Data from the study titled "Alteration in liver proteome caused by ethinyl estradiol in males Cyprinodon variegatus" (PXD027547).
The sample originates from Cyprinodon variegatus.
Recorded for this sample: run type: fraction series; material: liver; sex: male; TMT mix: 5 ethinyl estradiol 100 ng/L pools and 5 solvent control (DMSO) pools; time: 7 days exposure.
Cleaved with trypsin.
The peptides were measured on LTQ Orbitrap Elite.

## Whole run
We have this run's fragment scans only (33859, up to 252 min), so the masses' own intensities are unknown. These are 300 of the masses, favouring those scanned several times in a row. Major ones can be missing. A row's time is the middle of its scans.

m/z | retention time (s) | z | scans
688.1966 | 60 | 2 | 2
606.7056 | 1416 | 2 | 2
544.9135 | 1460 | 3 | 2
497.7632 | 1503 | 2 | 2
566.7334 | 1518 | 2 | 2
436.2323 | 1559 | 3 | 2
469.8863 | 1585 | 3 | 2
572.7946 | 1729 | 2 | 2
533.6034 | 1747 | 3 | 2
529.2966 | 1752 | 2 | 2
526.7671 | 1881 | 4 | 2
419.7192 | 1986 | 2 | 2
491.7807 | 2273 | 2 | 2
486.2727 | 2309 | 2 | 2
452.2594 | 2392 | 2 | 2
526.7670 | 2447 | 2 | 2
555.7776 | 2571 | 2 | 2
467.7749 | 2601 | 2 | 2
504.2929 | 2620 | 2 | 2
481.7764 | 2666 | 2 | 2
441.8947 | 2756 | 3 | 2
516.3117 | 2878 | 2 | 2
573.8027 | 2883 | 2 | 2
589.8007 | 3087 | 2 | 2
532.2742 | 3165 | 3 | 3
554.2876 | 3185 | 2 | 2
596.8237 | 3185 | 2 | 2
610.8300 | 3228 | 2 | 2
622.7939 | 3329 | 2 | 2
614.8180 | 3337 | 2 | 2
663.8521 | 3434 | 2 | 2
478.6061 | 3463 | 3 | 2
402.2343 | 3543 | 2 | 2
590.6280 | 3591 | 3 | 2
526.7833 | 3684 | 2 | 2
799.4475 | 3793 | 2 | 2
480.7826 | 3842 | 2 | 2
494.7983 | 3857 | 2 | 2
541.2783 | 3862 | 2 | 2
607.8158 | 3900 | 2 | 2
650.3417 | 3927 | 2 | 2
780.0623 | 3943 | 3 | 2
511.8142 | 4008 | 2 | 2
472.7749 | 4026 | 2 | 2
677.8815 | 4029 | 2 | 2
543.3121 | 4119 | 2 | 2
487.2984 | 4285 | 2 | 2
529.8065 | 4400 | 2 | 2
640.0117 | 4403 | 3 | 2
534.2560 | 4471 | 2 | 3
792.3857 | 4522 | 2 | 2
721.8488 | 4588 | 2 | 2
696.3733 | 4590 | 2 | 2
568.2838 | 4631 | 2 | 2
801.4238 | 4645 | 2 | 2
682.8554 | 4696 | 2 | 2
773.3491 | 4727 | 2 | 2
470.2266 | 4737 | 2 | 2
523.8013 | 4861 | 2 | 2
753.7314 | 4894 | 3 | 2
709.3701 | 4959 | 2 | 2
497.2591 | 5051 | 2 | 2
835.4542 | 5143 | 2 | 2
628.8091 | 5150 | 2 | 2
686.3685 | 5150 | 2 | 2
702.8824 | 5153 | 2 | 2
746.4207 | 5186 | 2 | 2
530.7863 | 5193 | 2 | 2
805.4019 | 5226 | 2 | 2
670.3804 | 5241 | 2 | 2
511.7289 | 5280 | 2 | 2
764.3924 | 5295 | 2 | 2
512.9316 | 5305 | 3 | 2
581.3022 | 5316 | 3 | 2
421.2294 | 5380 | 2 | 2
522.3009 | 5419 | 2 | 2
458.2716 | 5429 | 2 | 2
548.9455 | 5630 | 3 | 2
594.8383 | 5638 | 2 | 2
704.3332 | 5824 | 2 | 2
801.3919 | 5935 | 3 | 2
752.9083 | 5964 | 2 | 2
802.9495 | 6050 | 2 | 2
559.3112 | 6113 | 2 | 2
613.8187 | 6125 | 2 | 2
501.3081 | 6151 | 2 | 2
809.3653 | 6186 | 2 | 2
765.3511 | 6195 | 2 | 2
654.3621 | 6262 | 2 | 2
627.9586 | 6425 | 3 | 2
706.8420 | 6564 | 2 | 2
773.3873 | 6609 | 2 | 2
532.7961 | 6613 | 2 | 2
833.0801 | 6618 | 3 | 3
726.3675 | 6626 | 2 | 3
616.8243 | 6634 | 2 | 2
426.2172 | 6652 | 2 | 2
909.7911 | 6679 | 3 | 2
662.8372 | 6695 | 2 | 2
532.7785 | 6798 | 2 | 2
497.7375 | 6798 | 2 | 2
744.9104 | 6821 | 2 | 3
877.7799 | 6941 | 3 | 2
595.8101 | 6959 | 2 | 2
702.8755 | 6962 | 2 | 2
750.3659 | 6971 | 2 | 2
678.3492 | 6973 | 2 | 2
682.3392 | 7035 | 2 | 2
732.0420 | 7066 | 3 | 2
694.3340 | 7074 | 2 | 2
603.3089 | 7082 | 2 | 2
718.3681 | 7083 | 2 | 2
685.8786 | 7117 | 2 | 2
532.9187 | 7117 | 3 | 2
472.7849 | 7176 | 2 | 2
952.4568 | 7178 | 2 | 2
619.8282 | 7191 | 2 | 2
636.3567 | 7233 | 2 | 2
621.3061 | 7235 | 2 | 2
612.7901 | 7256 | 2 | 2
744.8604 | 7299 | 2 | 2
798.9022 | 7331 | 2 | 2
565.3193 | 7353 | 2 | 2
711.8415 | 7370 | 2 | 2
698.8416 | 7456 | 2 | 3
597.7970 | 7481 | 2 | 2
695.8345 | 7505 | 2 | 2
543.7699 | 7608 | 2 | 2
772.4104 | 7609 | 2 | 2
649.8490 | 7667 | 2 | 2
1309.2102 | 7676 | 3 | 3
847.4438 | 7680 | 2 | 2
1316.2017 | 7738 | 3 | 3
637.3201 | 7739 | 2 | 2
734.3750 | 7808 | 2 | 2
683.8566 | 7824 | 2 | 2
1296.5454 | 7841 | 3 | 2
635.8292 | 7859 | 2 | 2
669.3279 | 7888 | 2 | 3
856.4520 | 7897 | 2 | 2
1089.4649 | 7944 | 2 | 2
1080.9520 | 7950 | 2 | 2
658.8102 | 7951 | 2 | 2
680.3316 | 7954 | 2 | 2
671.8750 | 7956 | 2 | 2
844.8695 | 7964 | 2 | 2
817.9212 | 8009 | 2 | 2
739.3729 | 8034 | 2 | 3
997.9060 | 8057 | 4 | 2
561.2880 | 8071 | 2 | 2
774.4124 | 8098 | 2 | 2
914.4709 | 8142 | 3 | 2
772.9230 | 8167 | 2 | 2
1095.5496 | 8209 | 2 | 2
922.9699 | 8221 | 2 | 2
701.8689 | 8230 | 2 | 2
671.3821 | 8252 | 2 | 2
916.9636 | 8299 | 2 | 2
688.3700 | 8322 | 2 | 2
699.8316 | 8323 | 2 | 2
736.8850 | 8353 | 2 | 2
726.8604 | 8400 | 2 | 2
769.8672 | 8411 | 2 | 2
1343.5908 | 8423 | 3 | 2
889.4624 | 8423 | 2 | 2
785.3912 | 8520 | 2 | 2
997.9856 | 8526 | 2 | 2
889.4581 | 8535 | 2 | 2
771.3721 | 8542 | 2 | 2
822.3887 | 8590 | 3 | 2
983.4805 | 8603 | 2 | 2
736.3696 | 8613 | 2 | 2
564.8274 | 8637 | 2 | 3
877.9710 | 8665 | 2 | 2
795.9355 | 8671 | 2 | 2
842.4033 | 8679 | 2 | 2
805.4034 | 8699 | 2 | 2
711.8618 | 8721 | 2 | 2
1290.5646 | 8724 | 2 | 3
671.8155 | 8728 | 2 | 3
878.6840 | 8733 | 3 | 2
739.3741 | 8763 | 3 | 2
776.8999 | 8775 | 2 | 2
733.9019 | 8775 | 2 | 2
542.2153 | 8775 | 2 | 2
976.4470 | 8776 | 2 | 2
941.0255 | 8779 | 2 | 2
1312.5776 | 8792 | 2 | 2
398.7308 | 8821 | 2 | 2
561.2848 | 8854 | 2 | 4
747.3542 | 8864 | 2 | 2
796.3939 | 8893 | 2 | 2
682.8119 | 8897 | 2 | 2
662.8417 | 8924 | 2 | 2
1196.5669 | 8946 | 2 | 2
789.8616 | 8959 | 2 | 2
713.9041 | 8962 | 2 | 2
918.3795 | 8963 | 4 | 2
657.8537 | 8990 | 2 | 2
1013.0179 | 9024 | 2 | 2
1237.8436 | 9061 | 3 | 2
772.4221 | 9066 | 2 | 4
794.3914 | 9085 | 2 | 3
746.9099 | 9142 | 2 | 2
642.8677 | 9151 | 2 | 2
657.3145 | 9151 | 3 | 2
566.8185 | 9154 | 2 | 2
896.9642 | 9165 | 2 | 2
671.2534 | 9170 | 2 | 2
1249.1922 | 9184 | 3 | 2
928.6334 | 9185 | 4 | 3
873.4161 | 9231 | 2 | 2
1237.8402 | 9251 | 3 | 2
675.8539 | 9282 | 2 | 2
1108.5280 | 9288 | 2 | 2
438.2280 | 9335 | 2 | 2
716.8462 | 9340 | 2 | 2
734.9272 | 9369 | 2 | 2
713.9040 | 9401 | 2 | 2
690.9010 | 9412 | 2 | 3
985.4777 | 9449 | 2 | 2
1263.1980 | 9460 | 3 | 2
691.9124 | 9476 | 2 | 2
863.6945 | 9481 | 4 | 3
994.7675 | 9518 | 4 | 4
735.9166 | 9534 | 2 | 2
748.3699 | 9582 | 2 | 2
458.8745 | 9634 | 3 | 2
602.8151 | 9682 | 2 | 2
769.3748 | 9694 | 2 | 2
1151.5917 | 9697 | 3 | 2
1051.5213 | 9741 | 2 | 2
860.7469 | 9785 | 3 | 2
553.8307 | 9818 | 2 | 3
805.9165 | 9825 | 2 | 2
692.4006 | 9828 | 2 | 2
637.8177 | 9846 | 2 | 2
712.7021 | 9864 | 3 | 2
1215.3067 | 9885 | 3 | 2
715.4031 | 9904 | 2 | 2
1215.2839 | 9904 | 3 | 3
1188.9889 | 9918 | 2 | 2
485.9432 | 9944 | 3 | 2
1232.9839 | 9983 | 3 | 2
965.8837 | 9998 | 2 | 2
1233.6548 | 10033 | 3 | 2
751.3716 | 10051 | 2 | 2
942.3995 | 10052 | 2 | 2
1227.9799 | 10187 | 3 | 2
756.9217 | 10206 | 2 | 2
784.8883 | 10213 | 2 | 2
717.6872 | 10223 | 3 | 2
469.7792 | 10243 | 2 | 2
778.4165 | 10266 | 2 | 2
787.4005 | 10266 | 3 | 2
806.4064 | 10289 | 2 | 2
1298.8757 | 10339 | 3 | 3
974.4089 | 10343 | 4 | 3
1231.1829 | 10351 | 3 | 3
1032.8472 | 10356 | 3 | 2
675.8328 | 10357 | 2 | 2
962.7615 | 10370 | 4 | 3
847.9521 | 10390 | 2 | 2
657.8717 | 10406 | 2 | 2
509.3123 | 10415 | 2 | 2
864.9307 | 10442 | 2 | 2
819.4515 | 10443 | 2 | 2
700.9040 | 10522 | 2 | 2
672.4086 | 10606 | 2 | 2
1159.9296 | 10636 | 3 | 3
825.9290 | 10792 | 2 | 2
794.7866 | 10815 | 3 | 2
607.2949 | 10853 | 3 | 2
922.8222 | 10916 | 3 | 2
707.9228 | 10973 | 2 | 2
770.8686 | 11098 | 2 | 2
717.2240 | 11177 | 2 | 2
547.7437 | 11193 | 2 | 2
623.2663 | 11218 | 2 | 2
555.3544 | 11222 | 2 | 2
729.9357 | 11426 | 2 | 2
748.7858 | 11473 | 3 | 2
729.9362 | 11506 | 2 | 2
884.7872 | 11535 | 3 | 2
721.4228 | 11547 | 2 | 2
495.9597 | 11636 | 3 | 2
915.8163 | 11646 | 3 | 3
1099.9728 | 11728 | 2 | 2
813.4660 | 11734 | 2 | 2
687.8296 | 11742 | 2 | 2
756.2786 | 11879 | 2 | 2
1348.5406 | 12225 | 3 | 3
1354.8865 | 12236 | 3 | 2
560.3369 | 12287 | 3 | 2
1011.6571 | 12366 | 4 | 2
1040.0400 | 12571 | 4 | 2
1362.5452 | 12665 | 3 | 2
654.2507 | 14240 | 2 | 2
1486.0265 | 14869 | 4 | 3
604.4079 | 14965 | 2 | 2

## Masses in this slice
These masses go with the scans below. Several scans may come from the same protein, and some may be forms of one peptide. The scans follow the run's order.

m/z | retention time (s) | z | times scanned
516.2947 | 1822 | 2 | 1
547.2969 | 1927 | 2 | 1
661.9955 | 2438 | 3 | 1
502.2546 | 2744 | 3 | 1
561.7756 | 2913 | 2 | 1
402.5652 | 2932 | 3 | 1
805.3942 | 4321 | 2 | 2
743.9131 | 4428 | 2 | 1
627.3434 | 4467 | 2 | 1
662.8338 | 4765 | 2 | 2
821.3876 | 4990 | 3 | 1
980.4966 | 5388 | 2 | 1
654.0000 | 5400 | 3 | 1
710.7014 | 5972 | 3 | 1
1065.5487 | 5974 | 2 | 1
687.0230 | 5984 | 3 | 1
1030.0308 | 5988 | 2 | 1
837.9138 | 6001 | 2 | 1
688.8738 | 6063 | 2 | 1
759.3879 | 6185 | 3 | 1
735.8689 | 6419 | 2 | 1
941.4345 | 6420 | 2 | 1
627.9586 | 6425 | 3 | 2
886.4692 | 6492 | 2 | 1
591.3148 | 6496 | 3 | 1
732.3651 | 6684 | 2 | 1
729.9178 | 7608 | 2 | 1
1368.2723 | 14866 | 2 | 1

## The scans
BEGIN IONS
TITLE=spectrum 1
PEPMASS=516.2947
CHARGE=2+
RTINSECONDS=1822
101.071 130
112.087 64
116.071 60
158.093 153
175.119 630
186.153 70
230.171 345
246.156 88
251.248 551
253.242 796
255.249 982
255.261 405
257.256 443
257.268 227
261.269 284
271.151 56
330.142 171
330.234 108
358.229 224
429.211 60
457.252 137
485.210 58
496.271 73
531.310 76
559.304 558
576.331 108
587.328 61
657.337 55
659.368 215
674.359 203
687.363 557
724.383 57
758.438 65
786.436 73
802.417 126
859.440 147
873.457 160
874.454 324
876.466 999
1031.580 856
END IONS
Peak annotations: y1 at 175.12 | y2 at 246.16 | y5 at 587.33 | y6 at 674.36 | b1 at 358.23 | b3 at 559.30 | b4 at 687.36 | b5 at 786.44 | y1-17 at 158.09 | y6-17 at 657.34 | a1 at 330.23 | a3 at 531.31 | a4 at 659.37 | a5 at 758.44 | p at 1031.58 | int. SNQ at 330.14 | int. SNQV at 429.21 | Imm-Q at 101.07 | Imm-R-17 at 112.09 | cleaved tag at 230.17
Proposed sequence: [TMT6plex]-QSNQVAR
How sure: fairly confident
Protein: Long-chain-fatty-acid--CoA ligase (A0A3Q2E8G2)

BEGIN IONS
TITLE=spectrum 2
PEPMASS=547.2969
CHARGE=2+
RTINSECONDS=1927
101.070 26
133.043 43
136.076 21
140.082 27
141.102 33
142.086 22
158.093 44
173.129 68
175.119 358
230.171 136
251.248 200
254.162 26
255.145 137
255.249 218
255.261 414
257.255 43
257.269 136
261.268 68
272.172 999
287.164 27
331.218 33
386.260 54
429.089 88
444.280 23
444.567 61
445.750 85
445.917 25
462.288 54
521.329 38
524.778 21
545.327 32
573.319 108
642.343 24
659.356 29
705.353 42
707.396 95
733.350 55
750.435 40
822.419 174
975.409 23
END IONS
Peak annotations: y1 at 175.12 | y2 at 272.17 | b2 at 521.33 | b4 at 707.40 | b5 at 822.42 | y1-17 at 158.09 | y2-18 at 254.16 | y2-17 at 255.15 | int. K[TMT6plex]ADD at 659.36 | Imm-Y at 136.08 | cleaved tag at 230.17
Proposed sequence: YK[TMT6plex]ADDPR
How sure: fairly confident
Protein: Transketolase (A0A3Q2CQS2)

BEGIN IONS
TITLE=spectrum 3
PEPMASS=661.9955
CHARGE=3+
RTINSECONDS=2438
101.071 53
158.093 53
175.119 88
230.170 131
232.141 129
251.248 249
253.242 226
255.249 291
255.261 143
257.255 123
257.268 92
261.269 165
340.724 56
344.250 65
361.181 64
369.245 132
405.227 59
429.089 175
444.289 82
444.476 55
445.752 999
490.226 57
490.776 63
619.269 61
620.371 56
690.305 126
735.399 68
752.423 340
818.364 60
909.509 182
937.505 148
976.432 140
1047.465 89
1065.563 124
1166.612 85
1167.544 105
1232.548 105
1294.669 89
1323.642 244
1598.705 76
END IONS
Peak annotations: y1 at 175.12 | y2 at 232.14 | y3 at 361.18 | y4 at 490.23 | y5 at 619.27 | y6 at 690.31 | y7 at 818.36 | y9 at 976.43 | y10 at 1047.47 | y12 at 1232.55 | y16 at 1598.71 | b5 at 752.42 | b6^2+ at 405.23 | b7 at 937.51 | b9 at 1065.56 | b10 at 1166.61 | b11 at 1294.67 | y1-17 at 158.09 | b4-17 at 620.37 | b5-17 at 735.40 | a7 at 909.51 | Imm-Q at 101.07 | cleaved tag at 230.17
Proposed sequence: [TMT6plex]-RPPGDGQAGTQAEEEGR
How sure: confident
Protein: Cingulin-like (A0A3Q2D845)

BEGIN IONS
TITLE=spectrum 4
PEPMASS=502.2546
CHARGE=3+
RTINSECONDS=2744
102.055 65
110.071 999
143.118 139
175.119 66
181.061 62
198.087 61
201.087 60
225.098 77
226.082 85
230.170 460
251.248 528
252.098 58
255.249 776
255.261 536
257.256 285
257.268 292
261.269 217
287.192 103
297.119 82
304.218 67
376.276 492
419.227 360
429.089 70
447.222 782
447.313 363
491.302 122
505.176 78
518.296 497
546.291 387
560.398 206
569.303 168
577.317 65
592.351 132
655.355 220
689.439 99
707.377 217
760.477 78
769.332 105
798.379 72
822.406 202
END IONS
Peak annotations: y1 at 376.28 | y2 at 491.30 | y3 at 592.35 | y4 at 707.38 | y5 at 822.41 | b1 at 287.19 | b2 at 447.22 | b3 at 546.29 | b5 at 798.38 | a2 at 419.23 | a3 at 518.30 | Imm-H at 110.07 | cleaved tag at 230.17
Proposed sequence: [TMT6plex]-GC[Carbamidomethyl]VHN[Deamidated]DTDK[TMT6plex]
How sure: confident
Protein: Sterol carrier protein 2b (A0A3Q2GC28)

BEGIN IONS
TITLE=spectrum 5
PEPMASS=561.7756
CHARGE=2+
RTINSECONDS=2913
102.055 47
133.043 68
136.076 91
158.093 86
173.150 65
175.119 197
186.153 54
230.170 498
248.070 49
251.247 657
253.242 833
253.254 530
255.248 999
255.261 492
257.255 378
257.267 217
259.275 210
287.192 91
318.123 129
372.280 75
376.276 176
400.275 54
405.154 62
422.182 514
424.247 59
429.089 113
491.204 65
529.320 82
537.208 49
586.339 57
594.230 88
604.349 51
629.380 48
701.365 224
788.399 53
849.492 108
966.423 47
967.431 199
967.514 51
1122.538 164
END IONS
Peak annotations: y1 at 175.12 | y3 at 422.18 | y4 at 537.21 | y5 at 594.23 | b1 at 287.19 | b2 at 400.28 | b3 at 529.32 | b4 at 586.34 | b5 at 701.37 | b6 at 788.40 | y1-17 at 158.09 | y2-17 at 318.12 | y3-17 at 405.15 | a2 at 372.28 | p at 1122.54 | Imm-E at 102.06 | Imm-C(cam) at 133.04 | cleaved tag at 230.17
Proposed sequence: [TMT6plex]-GLEGN[Deamidated]SC[Carbamidomethyl]R
How sure: confident
Protein: Plasminogen (A0A3Q2D697)

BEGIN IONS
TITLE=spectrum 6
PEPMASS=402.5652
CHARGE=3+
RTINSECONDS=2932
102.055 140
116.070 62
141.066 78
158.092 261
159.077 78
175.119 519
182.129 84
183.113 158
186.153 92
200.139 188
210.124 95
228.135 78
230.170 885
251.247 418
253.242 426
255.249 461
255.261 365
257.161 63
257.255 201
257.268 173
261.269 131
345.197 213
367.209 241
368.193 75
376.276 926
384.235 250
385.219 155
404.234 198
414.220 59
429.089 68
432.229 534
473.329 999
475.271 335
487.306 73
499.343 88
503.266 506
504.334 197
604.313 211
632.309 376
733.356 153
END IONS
Peak annotations: y1 at 376.28 | y2 at 473.33 | b1 at 345.20 | b2 at 432.23 | b3 at 503.27 | b4 at 632.31 | b5 at 733.36 | b2-18 at 414.22 | a2 at 404.23 | a3 at 475.27 | a4 at 604.31 | int. SA-18 at 141.07 | int. SA at 159.08 | Imm-E at 102.06 | cleaved tag at 230.17
Proposed sequence: [TMT6plex]-DSAETPK[TMT6plex]
How sure: confident
Protein: glucuronosyltransferase (A0A3Q2GNB6)

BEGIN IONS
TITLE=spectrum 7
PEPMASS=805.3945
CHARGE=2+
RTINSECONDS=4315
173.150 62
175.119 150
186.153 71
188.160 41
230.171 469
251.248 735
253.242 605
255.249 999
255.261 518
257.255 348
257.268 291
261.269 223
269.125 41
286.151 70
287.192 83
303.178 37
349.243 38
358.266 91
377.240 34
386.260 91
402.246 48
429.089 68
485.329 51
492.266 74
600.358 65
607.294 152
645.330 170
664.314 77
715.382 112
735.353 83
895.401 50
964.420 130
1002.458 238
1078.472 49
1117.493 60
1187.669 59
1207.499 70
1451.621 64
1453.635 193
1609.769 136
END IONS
Peak annotations: y5 at 895.40 | b1 at 287.19 | b2 at 386.26 | b3 at 485.33 | b4 at 600.36 | b5 at 715.38 | b7 at 1187.67 | y8-17 at 1207.50 | a2 at 358.27 | p at 1609.77 | cleaved tag at 230.17
Proposed sequence: [TMT6plex]-GVVDDK[TMT6plex]DEDC[Carbamidomethyl]
How sure: fairly confident
Protein: Arrestin, beta 2b (A0A3Q2DZC2)

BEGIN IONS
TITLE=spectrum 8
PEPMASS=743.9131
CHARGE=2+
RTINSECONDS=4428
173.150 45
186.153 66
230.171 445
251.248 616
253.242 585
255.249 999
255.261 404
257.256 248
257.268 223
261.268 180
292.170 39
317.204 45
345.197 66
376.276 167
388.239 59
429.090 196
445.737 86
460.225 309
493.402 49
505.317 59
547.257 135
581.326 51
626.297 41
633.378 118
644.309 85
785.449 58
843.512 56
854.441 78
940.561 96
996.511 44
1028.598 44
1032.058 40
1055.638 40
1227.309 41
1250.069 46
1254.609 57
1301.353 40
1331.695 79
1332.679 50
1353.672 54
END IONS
Peak annotations: y1 at 376.28 | y2 at 505.32 | y3 at 633.38 | y5 at 843.51 | y6 at 940.56 | b1 at 345.20 | b2 at 460.23 | b3 at 547.26 | b4 at 644.31 | b6 at 854.44 | b4-18 at 626.30 | a1 at 317.20 | cleaved tag at 230.17
Proposed sequence: [TMT6plex]-DDSPPIQEK[TMT6plex]
How sure: confident
Protein: Nodal modulator (A0A3Q2EG50)

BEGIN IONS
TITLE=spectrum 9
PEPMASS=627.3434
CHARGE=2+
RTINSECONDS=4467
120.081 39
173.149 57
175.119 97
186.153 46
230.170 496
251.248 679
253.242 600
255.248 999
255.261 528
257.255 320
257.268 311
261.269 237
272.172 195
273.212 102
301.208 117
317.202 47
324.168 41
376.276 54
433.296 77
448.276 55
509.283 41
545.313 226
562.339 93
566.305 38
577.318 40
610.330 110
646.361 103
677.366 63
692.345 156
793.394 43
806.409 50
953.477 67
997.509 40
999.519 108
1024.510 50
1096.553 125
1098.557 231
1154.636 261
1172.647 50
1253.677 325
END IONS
Peak annotations: y1 at 376.28 | y2 at 433.30 | y3 at 562.34 | y4 at 677.37 | y5 at 806.41 | y6 at 953.48 | b1 at 301.21 | b2 at 448.28 | b3 at 577.32 | b4 at 692.35 | y3-17 at 545.31 | a1 at 273.21 | p at 1253.68 | Imm-F at 120.08 | cleaved tag at 230.17
Proposed sequence: [TMT6plex]-AFEDEGK[TMT6plex]
How sure: confident
Protein: Proliferation-associated 2G4, b (A0A3Q2CZB4)

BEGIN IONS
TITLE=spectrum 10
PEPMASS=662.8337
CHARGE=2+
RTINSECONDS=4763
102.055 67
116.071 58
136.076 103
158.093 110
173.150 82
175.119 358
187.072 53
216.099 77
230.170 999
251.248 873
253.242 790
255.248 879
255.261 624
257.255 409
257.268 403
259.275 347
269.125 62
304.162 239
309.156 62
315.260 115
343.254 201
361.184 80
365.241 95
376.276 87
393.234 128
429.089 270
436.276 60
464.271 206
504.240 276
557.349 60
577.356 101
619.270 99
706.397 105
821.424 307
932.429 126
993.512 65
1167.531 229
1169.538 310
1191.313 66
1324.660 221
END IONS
Peak annotations: y1 at 175.12 | y2 at 304.16 | y4 at 504.24 | y5 at 619.27 | y8 at 932.43 | b1 at 393.23 | b2 at 464.27 | b3 at 577.36 | b4 at 706.40 | b5 at 821.42 | y1-17 at 158.09 | a1 at 365.24 | a2 at 436.28 | p at 1324.66 | Imm-E at 102.06 | Imm-Y at 136.08 | cleaved tag at 230.17
Proposed sequence: [TMT6plex]-YALEDAEER
How sure: confident
Protein: Reticulocalbin-3 (A0A3Q2E940)

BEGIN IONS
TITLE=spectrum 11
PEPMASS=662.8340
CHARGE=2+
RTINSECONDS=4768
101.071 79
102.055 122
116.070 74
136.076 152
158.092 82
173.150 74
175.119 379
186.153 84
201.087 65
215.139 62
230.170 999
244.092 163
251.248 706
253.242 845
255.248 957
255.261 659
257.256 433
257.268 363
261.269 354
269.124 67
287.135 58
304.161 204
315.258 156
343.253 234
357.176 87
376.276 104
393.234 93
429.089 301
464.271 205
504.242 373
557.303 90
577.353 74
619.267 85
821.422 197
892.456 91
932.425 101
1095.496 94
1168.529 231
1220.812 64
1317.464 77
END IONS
Same precursor as scan 10 and at about the same time. The peaks in common include scan 10's b2, b3, b5, y1, y2, y4, y5 and y8.
Peak annotations: y1 at 175.12 | y2 at 304.16 | y4 at 504.24 | y5 at 619.27 | y8 at 932.43 | b1 at 393.23 | b2 at 464.27 | b3 at 577.35 | b5 at 821.42 | b6 at 892.46 | y1-17 at 158.09 | y2-17 at 287.14 | Imm-E at 102.06 | Imm-Y at 136.08 | cleaved tag at 230.17
Proposed sequence: [TMT6plex]-YALEDAEER
How sure: confident
Protein: Reticulocalbin-3 (A0A3Q2E940)

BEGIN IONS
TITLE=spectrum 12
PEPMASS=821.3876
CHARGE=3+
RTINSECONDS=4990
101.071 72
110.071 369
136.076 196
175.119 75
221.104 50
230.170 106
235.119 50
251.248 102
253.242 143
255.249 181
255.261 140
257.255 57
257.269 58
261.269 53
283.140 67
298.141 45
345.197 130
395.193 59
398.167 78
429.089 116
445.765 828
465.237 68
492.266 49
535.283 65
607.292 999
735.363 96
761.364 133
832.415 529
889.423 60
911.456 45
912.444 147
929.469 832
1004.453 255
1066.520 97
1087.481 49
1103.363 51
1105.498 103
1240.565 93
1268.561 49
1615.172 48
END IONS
Peak annotations: y1 at 175.12 | y5 at 535.28 | y7 at 735.36 | y8 at 832.42 | y9 at 929.47 | y9^2+ at 465.24 | y10 at 1066.52 | b1 at 345.20 | b2 at 492.27 | b3 at 607.29 | b5 at 761.36 | b6 at 889.42 | b7 at 1004.45 | b8 at 1105.50 | b9 at 1268.56 | y9-18 at 911.46 | y9-17 at 912.44 | b8-18 at 1087.48 | a9 at 1240.57 | int. HP at 235.12 | int. PGQ at 283.14 | int. PAE at 298.14 | int. PPAE at 395.19 | int. DPGQ at 398.17 | Imm-Q at 101.07 | Imm-H at 110.07 | Imm-Y at 136.08 | cleaved tag at 230.17
Proposed sequence: [TMT6plex]-DFDPGQDTYQHPPAESSSVR
How sure: confident
Protein: Aconitate hydratase, mitochondrial (A0A3Q2CT81)

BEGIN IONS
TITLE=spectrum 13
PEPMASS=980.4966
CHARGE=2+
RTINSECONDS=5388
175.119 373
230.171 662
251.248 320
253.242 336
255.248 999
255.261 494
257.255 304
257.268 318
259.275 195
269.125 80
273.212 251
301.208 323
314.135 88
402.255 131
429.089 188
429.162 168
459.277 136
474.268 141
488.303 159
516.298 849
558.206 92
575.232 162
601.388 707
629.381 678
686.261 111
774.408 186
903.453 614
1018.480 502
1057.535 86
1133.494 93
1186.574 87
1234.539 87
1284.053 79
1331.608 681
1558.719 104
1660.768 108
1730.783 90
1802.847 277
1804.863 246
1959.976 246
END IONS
Peak annotations: y1 at 175.12 | y4 at 474.27 | y7 at 774.41 | y8 at 903.45 | y9 at 1018.48 | y12 at 1331.61 | b1 at 301.21 | b2 at 402.26 | b3 at 459.28 | b4 at 516.30 | b5 at 629.38 | b9 at 1057.54 | b10 at 1186.57 | a1 at 273.21 | a4 at 488.30 | a5 at 601.39 | p at 1959.98 | int. PTD at 314.14 | int. PTDD at 429.16 | int. PTDDE at 558.21 | int. PTDDEQ at 686.26 | cleaved tag at 230.17
Proposed sequence: [TMT6plex]-ATGGIPTDDEQATGLER
How sure: confident
Protein: Cytochrome c oxidase subunit 5B, mitochondrial (A0A3Q2CEI9)

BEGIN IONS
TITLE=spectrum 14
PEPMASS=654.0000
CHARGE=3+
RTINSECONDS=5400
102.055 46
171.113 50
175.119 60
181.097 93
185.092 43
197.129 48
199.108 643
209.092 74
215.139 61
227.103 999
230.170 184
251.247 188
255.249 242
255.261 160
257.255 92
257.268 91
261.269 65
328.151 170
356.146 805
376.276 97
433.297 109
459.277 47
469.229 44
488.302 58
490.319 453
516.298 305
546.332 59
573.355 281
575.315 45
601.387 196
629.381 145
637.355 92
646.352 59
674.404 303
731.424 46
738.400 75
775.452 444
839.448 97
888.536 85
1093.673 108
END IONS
The same neutral mass as scan 13, at another charge and at about the same time. Shared peaks include that scan's b3, b4, b5 and y1.
Peak annotations: y1 at 175.12 | y5 at 575.32 | y6 at 646.35 | b3 at 459.28 | b4 at 516.30 | b5 at 629.38 | a4 at 488.30 | a5 at 601.39 | Imm-E at 102.06 | cleaved tag at 230.17
Proposed sequence: [TMT6plex]-ATGGIPTDDEQATGLER
How sure: fairly confident
Protein: Cytochrome c oxidase subunit 5B, mitochondrial (A0A3Q2CEI9)

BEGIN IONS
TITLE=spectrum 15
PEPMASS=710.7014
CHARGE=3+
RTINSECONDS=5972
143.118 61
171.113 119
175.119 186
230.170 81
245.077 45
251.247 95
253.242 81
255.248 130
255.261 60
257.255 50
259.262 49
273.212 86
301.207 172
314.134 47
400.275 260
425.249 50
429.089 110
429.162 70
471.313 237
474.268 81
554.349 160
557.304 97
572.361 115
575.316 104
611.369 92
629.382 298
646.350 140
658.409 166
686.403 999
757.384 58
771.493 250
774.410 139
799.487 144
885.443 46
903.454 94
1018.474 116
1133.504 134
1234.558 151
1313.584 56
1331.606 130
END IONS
Relative to scan 13, this peptide measures about 170.10 Da heavier. Shared peaks include scan 13's b1, y1, y4, y7, y8, y9 and y12. Shifted by that mass: that scan's b2 to 572.36 (b4 here), b3 to 629.38 (b5 here), b4 to 686.40 (b6 here), b5 to 799.49 (b7 here).
Peak annotations: y1 at 175.12 | y4 at 474.27 | y5 at 575.32 | y6 at 646.35 | y7 at 774.41 | y8 at 903.45 | y9 at 1018.47 | y10 at 1133.50 | y11 at 1234.56 | y12 at 1331.61 | b1 at 301.21 | b2 at 400.28 | b3 at 471.31 | b4 at 572.36 | b5 at 629.38 | b6 at 686.40 | b7 at 799.49 | y5-18 at 557.30 | y7-17 at 757.38 | y8-18 at 885.44 | b4-18 at 554.35 | b5-18 at 611.37 | a1 at 273.21 | a6 at 658.41 | a7 at 771.49 | int. VA-28 at 143.12 | int. VA at 171.11 | int. DE at 245.08 | int. PTD at 314.13 | int. PTDD at 429.16 | cleaved tag at 230.17
Proposed sequence: [TMT6plex]-AVATGGIPTDDEQATGLER
How sure: confident
Protein: Cytochrome c oxidase subunit 5B, mitochondrial (A0A3Q2CEI9)

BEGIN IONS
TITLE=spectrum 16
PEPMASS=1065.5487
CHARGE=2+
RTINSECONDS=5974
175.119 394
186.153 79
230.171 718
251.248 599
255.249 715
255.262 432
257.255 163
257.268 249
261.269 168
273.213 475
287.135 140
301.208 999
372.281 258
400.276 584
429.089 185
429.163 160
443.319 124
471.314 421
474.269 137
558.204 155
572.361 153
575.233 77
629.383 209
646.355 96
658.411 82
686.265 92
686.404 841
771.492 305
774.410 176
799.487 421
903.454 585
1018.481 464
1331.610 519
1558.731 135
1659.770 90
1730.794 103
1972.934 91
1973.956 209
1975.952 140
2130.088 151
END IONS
The same neutral mass as scan 15, in a different charge state and at about the same time. Shared peaks include that scan's b7, y1, y4, y6, y7, y8, y9 and y12.
Peak annotations: y1 at 175.12 | y4 at 474.27 | y6 at 646.36 | y7 at 774.41 | y8 at 903.45 | y9 at 1018.48 | y12 at 1331.61 | y15 at 1558.73 | y16 at 1659.77 | b1 at 301.21 | b2 at 400.28 | b3 at 471.31 | b4 at 572.36 | b5 at 629.38 | b6 at 686.40 | b7 at 799.49 | y2-17 at 287.14 | a1 at 273.21 | a2 at 372.28 | a3 at 443.32 | a6 at 658.41 | a7 at 771.49 | p at 2130.09 | int. PTDD at 429.16 | int. PTDDE at 558.20 | int. PTDDEQ at 686.27 | cleaved tag at 230.17
Proposed sequence: [TMT6plex]-AVATGGIPTDDEQATGLER
How sure: confident
Protein: Cytochrome c oxidase subunit 5B, mitochondrial (A0A3Q2CEI9)

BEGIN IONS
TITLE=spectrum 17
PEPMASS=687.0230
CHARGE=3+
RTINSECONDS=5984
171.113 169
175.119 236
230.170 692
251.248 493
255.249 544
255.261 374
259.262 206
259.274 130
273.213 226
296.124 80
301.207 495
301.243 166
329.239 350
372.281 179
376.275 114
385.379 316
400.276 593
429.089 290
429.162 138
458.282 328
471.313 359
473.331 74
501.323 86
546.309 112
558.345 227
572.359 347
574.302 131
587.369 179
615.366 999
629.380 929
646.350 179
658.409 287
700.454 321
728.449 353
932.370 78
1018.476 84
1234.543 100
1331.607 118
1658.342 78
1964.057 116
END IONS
Against scan 15, this peptide measures about 71.04 Da lighter. Shared peaks include that scan's y1, y6, y9, y11 and y12. Shifted by that mass: scan 15's b2 to 329.24 (b1 here), b3 to 400.28 (b2 here), b4 to 501.32 (b3 here), b5 to 558.35 (b4 here), b6 to 615.37 (b5 here).
Peak annotations: y1 at 175.12 | y6 at 646.35 | y9 at 1018.48 | y11 at 1234.54 | y12 at 1331.61 | b1 at 329.24 | b2 at 400.28 | b3 at 501.32 | b4 at 558.35 | b5 at 615.37 | b6 at 728.45 | a1 at 301.24 | a2 at 372.28 | a3 at 473.33 | a5 at 587.37 | a6 at 700.45 | int. PTDD at 429.16 | cleaved tag at 230.17
Proposed sequence: [TMT6plex]-VATGGIPTDDEQATGLER
How sure: confident
Protein: Cytochrome c oxidase subunit 5B, mitochondrial (A0A3Q2CEI9)

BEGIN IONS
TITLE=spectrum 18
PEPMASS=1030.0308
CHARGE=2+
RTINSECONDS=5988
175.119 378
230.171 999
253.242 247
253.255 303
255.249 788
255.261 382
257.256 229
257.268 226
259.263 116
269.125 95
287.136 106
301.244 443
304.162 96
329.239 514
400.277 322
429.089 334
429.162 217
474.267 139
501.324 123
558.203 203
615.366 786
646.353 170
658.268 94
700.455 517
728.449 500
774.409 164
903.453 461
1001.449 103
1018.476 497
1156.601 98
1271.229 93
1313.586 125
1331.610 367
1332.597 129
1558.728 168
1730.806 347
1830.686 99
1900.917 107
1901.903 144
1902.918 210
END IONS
Same neutral mass as scan 17, at another charge and at about the same time. The peaks in common include that scan's b2, b3, b5, b6, y1, y6, y9 and y12.
Peak annotations: y1 at 175.12 | y2 at 304.16 | y4 at 474.27 | y6 at 646.35 | y7 at 774.41 | y8 at 903.45 | y9 at 1018.48 | y12 at 1331.61 | y15 at 1558.73 | y17 at 1730.81 | b1 at 329.24 | b2 at 400.28 | b3 at 501.32 | b5 at 615.37 | b6 at 728.45 | b10 at 1156.60 | y2-17 at 287.14 | y9-17 at 1001.45 | y12-18 at 1313.59 | a1 at 301.24 | a6 at 700.46 | int. PTDD at 429.16 | int. PTDDE at 558.20 | cleaved tag at 230.17
Proposed sequence: [TMT6plex]-VATGGIPTDDEQATGLER
How sure: confident
Protein: Cytochrome c oxidase subunit 5B, mitochondrial (A0A3Q2CEI9)

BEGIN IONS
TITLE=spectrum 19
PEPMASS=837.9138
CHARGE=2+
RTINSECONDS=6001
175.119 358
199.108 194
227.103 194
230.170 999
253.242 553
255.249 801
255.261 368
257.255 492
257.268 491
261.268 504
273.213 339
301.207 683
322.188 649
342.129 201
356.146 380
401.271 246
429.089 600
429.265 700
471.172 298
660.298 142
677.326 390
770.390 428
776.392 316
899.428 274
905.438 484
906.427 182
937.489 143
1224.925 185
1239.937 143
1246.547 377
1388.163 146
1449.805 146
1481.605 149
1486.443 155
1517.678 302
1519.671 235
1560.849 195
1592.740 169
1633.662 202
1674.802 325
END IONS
Peak annotations: y1 at 175.12 | y2 at 322.19 | y5 at 677.33 | y6 at 776.39 | y7 at 905.44 | y10 at 1246.55 | b1 at 301.21 | b2 at 429.27 | b5 at 770.39 | b6 at 899.43 | y5-17 at 660.30 | a1 at 273.21 | a2 at 401.27 | int. PED at 342.13 | int. PEE at 356.15 | int. PEDE at 471.17 | cleaved tag at 230.17
Proposed sequence: [TMT6plex]-AQPEDEVPEEFR
How sure: confident
Protein: Selenoprotein M (A0A3Q2DJB0)

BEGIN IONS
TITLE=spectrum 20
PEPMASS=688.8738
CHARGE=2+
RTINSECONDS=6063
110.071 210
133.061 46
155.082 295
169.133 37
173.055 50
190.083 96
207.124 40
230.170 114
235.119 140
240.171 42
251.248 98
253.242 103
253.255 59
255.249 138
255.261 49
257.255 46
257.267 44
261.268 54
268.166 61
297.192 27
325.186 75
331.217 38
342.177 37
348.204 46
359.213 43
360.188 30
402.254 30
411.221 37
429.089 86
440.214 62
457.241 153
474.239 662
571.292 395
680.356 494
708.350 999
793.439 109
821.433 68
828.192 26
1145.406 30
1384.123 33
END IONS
Peak annotations: y1 at 133.06 | y2 at 190.08 | y4 at 360.19 | y5 at 457.24 | b1 at 359.21 | b2 at 474.24 | b3 at 571.29 | b4 at 708.35 | b5 at 821.43 | b5^2+ at 411.22 | y2-17 at 173.06 | y4-18 at 342.18 | y5-17 at 440.21 | a1 at 331.22 | a5 at 793.44 | p-17^2+ at 680.36 | int. PG at 155.08 | int. PH-28 at 207.12 | int. PH at 235.12 | int. PGI at 268.17 | int. PGIG at 325.19 | int. PHI at 348.20 | Imm-H at 110.07 | cleaved tag at 230.17
Proposed sequence: [TMT6plex]-EDPHIVPGIGN
How sure: confident
Protein: Cytochrome c oxidase subunit 5B, mitochondrial (A0A3Q2CEI9)

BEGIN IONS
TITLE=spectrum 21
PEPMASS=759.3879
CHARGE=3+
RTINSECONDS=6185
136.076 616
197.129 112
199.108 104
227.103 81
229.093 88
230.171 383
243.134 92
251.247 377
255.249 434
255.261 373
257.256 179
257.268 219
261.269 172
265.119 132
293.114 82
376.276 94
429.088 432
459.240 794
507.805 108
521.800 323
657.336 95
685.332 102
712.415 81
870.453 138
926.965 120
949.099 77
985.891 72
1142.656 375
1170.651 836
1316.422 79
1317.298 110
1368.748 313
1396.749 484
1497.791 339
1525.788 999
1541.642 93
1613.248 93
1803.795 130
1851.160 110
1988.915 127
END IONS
Peak annotations: b3 at 459.24 | b5 at 685.33 | b6^2+ at 521.80 | b7 at 1170.65 | b9 at 1396.75 | b10 at 1525.79 | y2-18 at 243.13 | a5 at 657.34 | a7 at 1142.66 | a9 at 1368.75 | a10 at 1497.79 | int. PE-28 at 199.11 | int. PE at 227.10 | int. NN at 229.09 | int. YE-28 at 265.12 | int. YE at 293.11 | int. PEK[TMT6plex]Q at 712.42 | Imm-Y at 136.08 | cleaved tag at 230.17
Proposed sequence: [TMT6plex]-GGDPEK[TMT6plex]QPEEVNNYEI
How sure: fairly confident
Protein: NADH dehydrogenase [ubiquinone] 1 beta subcomplex subunit 8, mitochondrial (A0A3Q2CFJ2)

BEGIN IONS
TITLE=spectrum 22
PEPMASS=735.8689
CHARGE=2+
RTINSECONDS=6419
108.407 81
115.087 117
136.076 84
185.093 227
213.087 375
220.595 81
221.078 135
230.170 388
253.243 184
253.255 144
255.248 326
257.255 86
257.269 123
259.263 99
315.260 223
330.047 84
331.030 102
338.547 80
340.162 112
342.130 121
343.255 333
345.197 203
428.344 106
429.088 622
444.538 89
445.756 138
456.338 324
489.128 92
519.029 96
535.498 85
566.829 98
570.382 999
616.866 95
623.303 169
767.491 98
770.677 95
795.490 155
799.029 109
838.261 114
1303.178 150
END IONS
Peak annotations: y2 at 221.08 | b1 at 343.26 | b2 at 456.34 | b3 at 570.38 | b5 at 795.49 | a1 at 315.26 | a2 at 428.34 | int. NPQ at 340.16 | int. PDE at 342.13 | cleaved tag at 230.17
Proposed sequence: [TMT6plex]-IINPQNPDESD
How sure: leaning
Protein: V-crk avian sarcoma virus CT10 oncogene homolog-like (A0A3Q2E5Y0), if the peptide is right

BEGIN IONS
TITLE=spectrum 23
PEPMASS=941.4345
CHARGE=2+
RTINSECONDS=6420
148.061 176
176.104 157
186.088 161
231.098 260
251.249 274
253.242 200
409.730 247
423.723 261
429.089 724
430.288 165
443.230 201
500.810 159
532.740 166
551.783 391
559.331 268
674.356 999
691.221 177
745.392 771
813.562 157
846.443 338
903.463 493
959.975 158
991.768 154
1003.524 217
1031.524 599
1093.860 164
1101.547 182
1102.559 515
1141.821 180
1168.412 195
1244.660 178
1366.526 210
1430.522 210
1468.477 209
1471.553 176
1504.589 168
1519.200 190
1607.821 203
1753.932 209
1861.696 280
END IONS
Peak annotations: y1 at 148.06 | b2 at 430.29 | b3 at 559.33 | b4 at 674.36 | b5 at 745.39 | b6 at 846.44 | b7 at 903.46 | b8 at 1031.52 | b9 at 1102.56 | a8 at 1003.52
Proposed sequence: [TMT6plex]-TVEDATGQAMETEAAE
How sure: confident
Protein: Proliferation-associated 2G4, b (A0A3Q2CZB4)

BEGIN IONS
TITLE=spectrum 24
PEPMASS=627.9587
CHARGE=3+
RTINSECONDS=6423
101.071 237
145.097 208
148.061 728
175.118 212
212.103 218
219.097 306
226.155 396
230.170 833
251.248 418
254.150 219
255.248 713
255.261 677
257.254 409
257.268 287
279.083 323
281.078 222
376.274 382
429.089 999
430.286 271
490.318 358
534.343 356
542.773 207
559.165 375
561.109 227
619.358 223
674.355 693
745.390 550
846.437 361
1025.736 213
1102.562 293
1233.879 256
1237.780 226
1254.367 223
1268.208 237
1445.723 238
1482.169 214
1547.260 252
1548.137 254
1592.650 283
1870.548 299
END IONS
Same neutral mass as scan 23, in a different charge state and at about the same time. Shared peaks include scan 23's b2, b4, b5, b6, b9 and y1.
Peak annotations: y1 at 148.06 | y2 at 219.10 | b2 at 430.29 | b4 at 674.36 | b5 at 745.39 | b6 at 846.44 | b9 at 1102.56 | Imm-Q at 101.07 | cleaved tag at 230.17
Proposed sequence: [TMT6plex]-TVEDATGQAMETEAAE
How sure: fairly confident
Protein: Proliferation-associated 2G4, b (A0A3Q2CZB4)

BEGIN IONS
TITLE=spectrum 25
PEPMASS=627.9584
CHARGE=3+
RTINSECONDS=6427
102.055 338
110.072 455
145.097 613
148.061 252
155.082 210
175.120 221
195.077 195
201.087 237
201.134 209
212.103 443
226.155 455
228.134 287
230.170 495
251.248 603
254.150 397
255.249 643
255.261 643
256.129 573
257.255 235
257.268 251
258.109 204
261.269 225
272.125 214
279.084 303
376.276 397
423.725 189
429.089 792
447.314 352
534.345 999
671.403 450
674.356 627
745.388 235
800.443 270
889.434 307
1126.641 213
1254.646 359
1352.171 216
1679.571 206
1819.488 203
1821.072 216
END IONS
The same precursor as scan 24 and at about the same time. Recurring here: scan 24's b4, b5 and y1.
Peak annotations: y1 at 148.06 | b4 at 674.36 | b5 at 745.39 | y2-18 at 201.09 | y3-18 at 272.13 | Imm-E at 102.06 | cleaved tag at 230.17
Proposed sequence: [TMT6plex]-TVEDATGQAMETEAAE
How sure: tentative
Protein: Proliferation-associated 2G4, b (A0A3Q2CZB4), if the peptide is right

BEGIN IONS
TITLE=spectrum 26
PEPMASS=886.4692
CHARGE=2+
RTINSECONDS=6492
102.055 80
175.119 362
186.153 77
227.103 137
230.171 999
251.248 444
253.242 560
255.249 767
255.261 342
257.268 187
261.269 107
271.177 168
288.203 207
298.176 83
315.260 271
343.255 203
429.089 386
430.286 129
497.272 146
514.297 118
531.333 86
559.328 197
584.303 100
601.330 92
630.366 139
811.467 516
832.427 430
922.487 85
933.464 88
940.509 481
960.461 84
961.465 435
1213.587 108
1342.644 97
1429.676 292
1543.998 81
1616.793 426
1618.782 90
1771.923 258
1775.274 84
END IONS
Peak annotations: y1 at 175.12 | y2 at 288.20 | y4 at 514.30 | y5 at 601.33 | y7 at 811.47 | y8 at 940.51 | y12 at 1342.64 | y13 at 1429.68 | b1 at 343.26 | b2 at 430.29 | b3 at 559.33 | b4 at 630.37 | b6 at 832.43 | b7 at 961.47 | y2-17 at 271.18 | y4-17 at 497.27 | y5-17 at 584.30 | a1 at 315.26 | a3 at 531.33 | p at 1771.92 | int. EP at 227.10 | int. PLS at 298.18 | Imm-E at 102.06 | cleaved tag at 230.17
Proposed sequence: [TMT6plex]-ISEASDEPLSPELR
How sure: confident
Protein: Long-chain-fatty-acid--CoA ligase (A0A3Q2E8G2)

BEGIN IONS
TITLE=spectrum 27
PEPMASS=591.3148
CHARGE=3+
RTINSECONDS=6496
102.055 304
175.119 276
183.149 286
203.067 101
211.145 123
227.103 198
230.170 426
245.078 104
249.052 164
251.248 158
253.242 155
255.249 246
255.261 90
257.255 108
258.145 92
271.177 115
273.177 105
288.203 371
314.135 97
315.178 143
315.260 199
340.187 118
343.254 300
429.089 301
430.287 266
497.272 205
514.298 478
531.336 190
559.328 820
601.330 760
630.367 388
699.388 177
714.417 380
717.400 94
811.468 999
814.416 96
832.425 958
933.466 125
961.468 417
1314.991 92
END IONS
Same neutral mass as scan 26, in a different charge state and at about the same time. Shared peaks include scan 26's b4, b6, b7, y1, y2, y4, y5 and y7.
Peak annotations: y1 at 175.12 | y2 at 288.20 | y4 at 514.30 | y5 at 601.33 | y6 at 714.42 | y7 at 811.47 | b1 at 343.25 | b2 at 430.29 | b3 at 559.33 | b4 at 630.37 | b5 at 717.40 | b6 at 832.43 | b7 at 961.47 | y2-17 at 271.18 | y4-17 at 497.27 | b5-18 at 699.39 | b6-18 at 814.42 | a1 at 315.26 | a3 at 531.34 | int. PL-28 at 183.15 | int. SD at 203.07 | int. PL at 211.15 | int. EP at 227.10 | int. DE at 245.08 | int. SPE at 314.14 | int. EPL at 340.19 | Imm-E at 102.06 | cleaved tag at 230.17
Proposed sequence: [TMT6plex]-ISEASDEPLSPELR
How sure: confident
Protein: Long-chain-fatty-acid--CoA ligase (A0A3Q2E8G2)

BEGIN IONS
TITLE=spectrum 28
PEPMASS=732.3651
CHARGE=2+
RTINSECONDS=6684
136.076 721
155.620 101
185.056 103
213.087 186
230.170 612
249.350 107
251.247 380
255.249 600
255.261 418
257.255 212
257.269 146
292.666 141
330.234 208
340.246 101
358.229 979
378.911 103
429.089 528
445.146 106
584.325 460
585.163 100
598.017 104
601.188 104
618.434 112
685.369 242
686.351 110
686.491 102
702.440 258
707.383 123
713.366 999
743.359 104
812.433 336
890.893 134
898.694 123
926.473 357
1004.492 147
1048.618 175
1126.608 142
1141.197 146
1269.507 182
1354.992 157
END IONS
Against scan 21, this peptide measures about 812.43 Da lighter. Shifted by that mass: scan 21's b7 to 358.23 (b1 here), b9 to 584.33 (b3 here), b10 to 713.37 (b4 here).
Peak annotations: b1 at 358.23 | b3 at 584.33 | b4 at 713.37 | b5 at 812.43 | b6 at 926.47 | a1 at 330.23 | a4 at 685.37 | Imm-Y at 136.08 | cleaved tag at 230.17
Proposed sequence: [TMT6plex]-QPEEVNNYEI
How sure: tentative
Protein: NADH dehydrogenase [ubiquinone] 1 beta subcomplex subunit 8, mitochondrial (A0A3Q2CFJ2), if the peptide is right

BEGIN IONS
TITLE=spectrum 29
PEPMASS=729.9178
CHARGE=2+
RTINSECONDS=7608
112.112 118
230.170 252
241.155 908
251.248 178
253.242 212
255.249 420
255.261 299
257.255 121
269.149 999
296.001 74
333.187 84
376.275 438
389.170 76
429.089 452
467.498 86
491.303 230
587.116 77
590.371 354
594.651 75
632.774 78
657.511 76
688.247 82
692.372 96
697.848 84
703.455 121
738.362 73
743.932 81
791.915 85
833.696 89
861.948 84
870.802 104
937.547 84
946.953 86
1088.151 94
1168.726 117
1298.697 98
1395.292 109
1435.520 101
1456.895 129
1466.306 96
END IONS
Peak annotations: no assignments
Proposed sequence: not identified

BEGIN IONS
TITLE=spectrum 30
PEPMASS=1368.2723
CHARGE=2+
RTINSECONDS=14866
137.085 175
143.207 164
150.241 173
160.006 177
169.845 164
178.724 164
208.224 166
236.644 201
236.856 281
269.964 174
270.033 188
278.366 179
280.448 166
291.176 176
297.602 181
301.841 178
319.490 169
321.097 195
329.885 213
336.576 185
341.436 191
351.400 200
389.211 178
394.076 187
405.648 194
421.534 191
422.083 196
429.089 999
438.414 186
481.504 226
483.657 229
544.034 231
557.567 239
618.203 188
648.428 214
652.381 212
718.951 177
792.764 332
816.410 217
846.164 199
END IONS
Peak annotations: no assignments
Proposed sequence: not identified

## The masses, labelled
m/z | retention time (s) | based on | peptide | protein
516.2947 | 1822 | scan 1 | [TMT6plex]-QSNQVAR | Long-chain-fatty-acid--CoA ligase (A0A3Q2E8G2)
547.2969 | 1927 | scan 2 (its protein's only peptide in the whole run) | YK[TMT6plex]ADDPR | Transketolase (A0A3Q2CQS2) (rests on one peptide)
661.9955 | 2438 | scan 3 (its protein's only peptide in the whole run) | [TMT6plex]-RPPGDGQAGTQAEEEGR | Cingulin-like (A0A3Q2D845) (rests on one peptide)
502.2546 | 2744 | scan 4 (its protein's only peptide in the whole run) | [TMT6plex]-GC[Carbamidomethyl]VHN[Deamidated]DTDK[TMT6plex] | Sterol carrier protein 2b (A0A3Q2GC28) (rests on one peptide)
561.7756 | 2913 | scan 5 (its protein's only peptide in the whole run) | [TMT6plex]-GLEGN[Deamidated]SC[Carbamidomethyl]R | Plasminogen (A0A3Q2D697) (rests on one peptide)
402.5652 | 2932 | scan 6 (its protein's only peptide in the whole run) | [TMT6plex]-DSAETPK[TMT6plex] | glucuronosyltransferase (A0A3Q2GNB6) (rests on one peptide)
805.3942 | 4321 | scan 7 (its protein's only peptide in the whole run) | [TMT6plex]-GVVDDK[TMT6plex]DEDC[Carbamidomethyl] | Arrestin, beta 2b (A0A3Q2DZC2) (rests on one peptide)
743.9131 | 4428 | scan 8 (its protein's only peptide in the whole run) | [TMT6plex]-DDSPPIQEK[TMT6plex] | Nodal modulator (A0A3Q2EG50) (rests on one peptide)
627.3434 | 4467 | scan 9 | [TMT6plex]-AFEDEGK[TMT6plex] | Proliferation-associated 2G4, b (A0A3Q2CZB4)
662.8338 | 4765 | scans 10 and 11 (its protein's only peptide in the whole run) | [TMT6plex]-YALEDAEER | Reticulocalbin-3 (A0A3Q2E940) (rests on one peptide)
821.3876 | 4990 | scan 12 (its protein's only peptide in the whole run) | [TMT6plex]-DFDPGQDTYQHPPAESSSVR | Aconitate hydratase, mitochondrial (A0A3Q2CT81) (rests on one peptide)
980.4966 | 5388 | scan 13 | [TMT6plex]-ATGGIPTDDEQATGLER | Cytochrome c oxidase subunit 5B, mitochondrial (A0A3Q2CEI9)
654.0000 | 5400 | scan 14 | [TMT6plex]-ATGGIPTDDEQATGLER | Cytochrome c oxidase subunit 5B, mitochondrial (A0A3Q2CEI9)
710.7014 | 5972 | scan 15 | [TMT6plex]-AVATGGIPTDDEQATGLER | Cytochrome c oxidase subunit 5B, mitochondrial (A0A3Q2CEI9)
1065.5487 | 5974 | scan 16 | [TMT6plex]-AVATGGIPTDDEQATGLER | Cytochrome c oxidase subunit 5B, mitochondrial (A0A3Q2CEI9)
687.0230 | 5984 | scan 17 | [TMT6plex]-VATGGIPTDDEQATGLER | Cytochrome c oxidase subunit 5B, mitochondrial (A0A3Q2CEI9)
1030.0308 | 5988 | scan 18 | [TMT6plex]-VATGGIPTDDEQATGLER | Cytochrome c oxidase subunit 5B, mitochondrial (A0A3Q2CEI9)
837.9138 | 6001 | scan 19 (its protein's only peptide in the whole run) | [TMT6plex]-AQPEDEVPEEFR | Selenoprotein M (A0A3Q2DJB0) (rests on one peptide)
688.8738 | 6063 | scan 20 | [TMT6plex]-EDPHIVPGIGN | Cytochrome c oxidase subunit 5B, mitochondrial (A0A3Q2CEI9)
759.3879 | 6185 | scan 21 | [TMT6plex]-GGDPEK[TMT6plex]QPEEVNNYEI | NADH dehydrogenase [ubiquinone] 1 beta subcomplex subunit 8, mitochondrial (A0A3Q2CFJ2)
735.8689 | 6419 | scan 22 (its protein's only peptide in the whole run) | [TMT6plex]-IINPQNPDESD (uncertain) | V-crk avian sarcoma virus CT10 oncogene homolog-like (A0A3Q2E5Y0), if the peptide is right (rests on one peptide)
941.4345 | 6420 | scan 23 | [TMT6plex]-TVEDATGQAMETEAAE | Proliferation-associated 2G4, b (A0A3Q2CZB4)
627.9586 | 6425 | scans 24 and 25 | [TMT6plex]-TVEDATGQAMETEAAE | Proliferation-associated 2G4, b (A0A3Q2CZB4)
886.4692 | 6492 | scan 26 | [TMT6plex]-ISEASDEPLSPELR | Long-chain-fatty-acid--CoA ligase (A0A3Q2E8G2)
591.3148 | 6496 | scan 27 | [TMT6plex]-ISEASDEPLSPELR | Long-chain-fatty-acid--CoA ligase (A0A3Q2E8G2)
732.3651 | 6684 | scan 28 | [TMT6plex]-QPEEVNNYEI (uncertain) | NADH dehydrogenase [ubiquinone] 1 beta subcomplex subunit 8, mitochondrial (A0A3Q2CFJ2), if the peptide is right
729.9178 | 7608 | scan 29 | no label | -
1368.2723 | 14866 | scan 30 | no label | -

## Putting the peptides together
- Scans 1, 26 and 27: 2 peptides of Long-chain-fatty-acid--CoA ligase (A0A3Q2E8G2). These scans cover residues 110-116 and 221-234 of its 402 residues.
- Scans 9, 23 and 24: 2 peptides of Proliferation-associated 2G4, b (A0A3Q2CZB4). These scans cover residues 282-288 and 377-392 of its 392 residues. Scan 25 may belong here too.
- Scans 13, 14, 15, 16, 17, 18 and 20: 4 peptides of Cytochrome c oxidase subunit 5B, mitochondrial (A0A3Q2CEI9). These scans cover residues 28-46 and 72-82 of its 126 residues.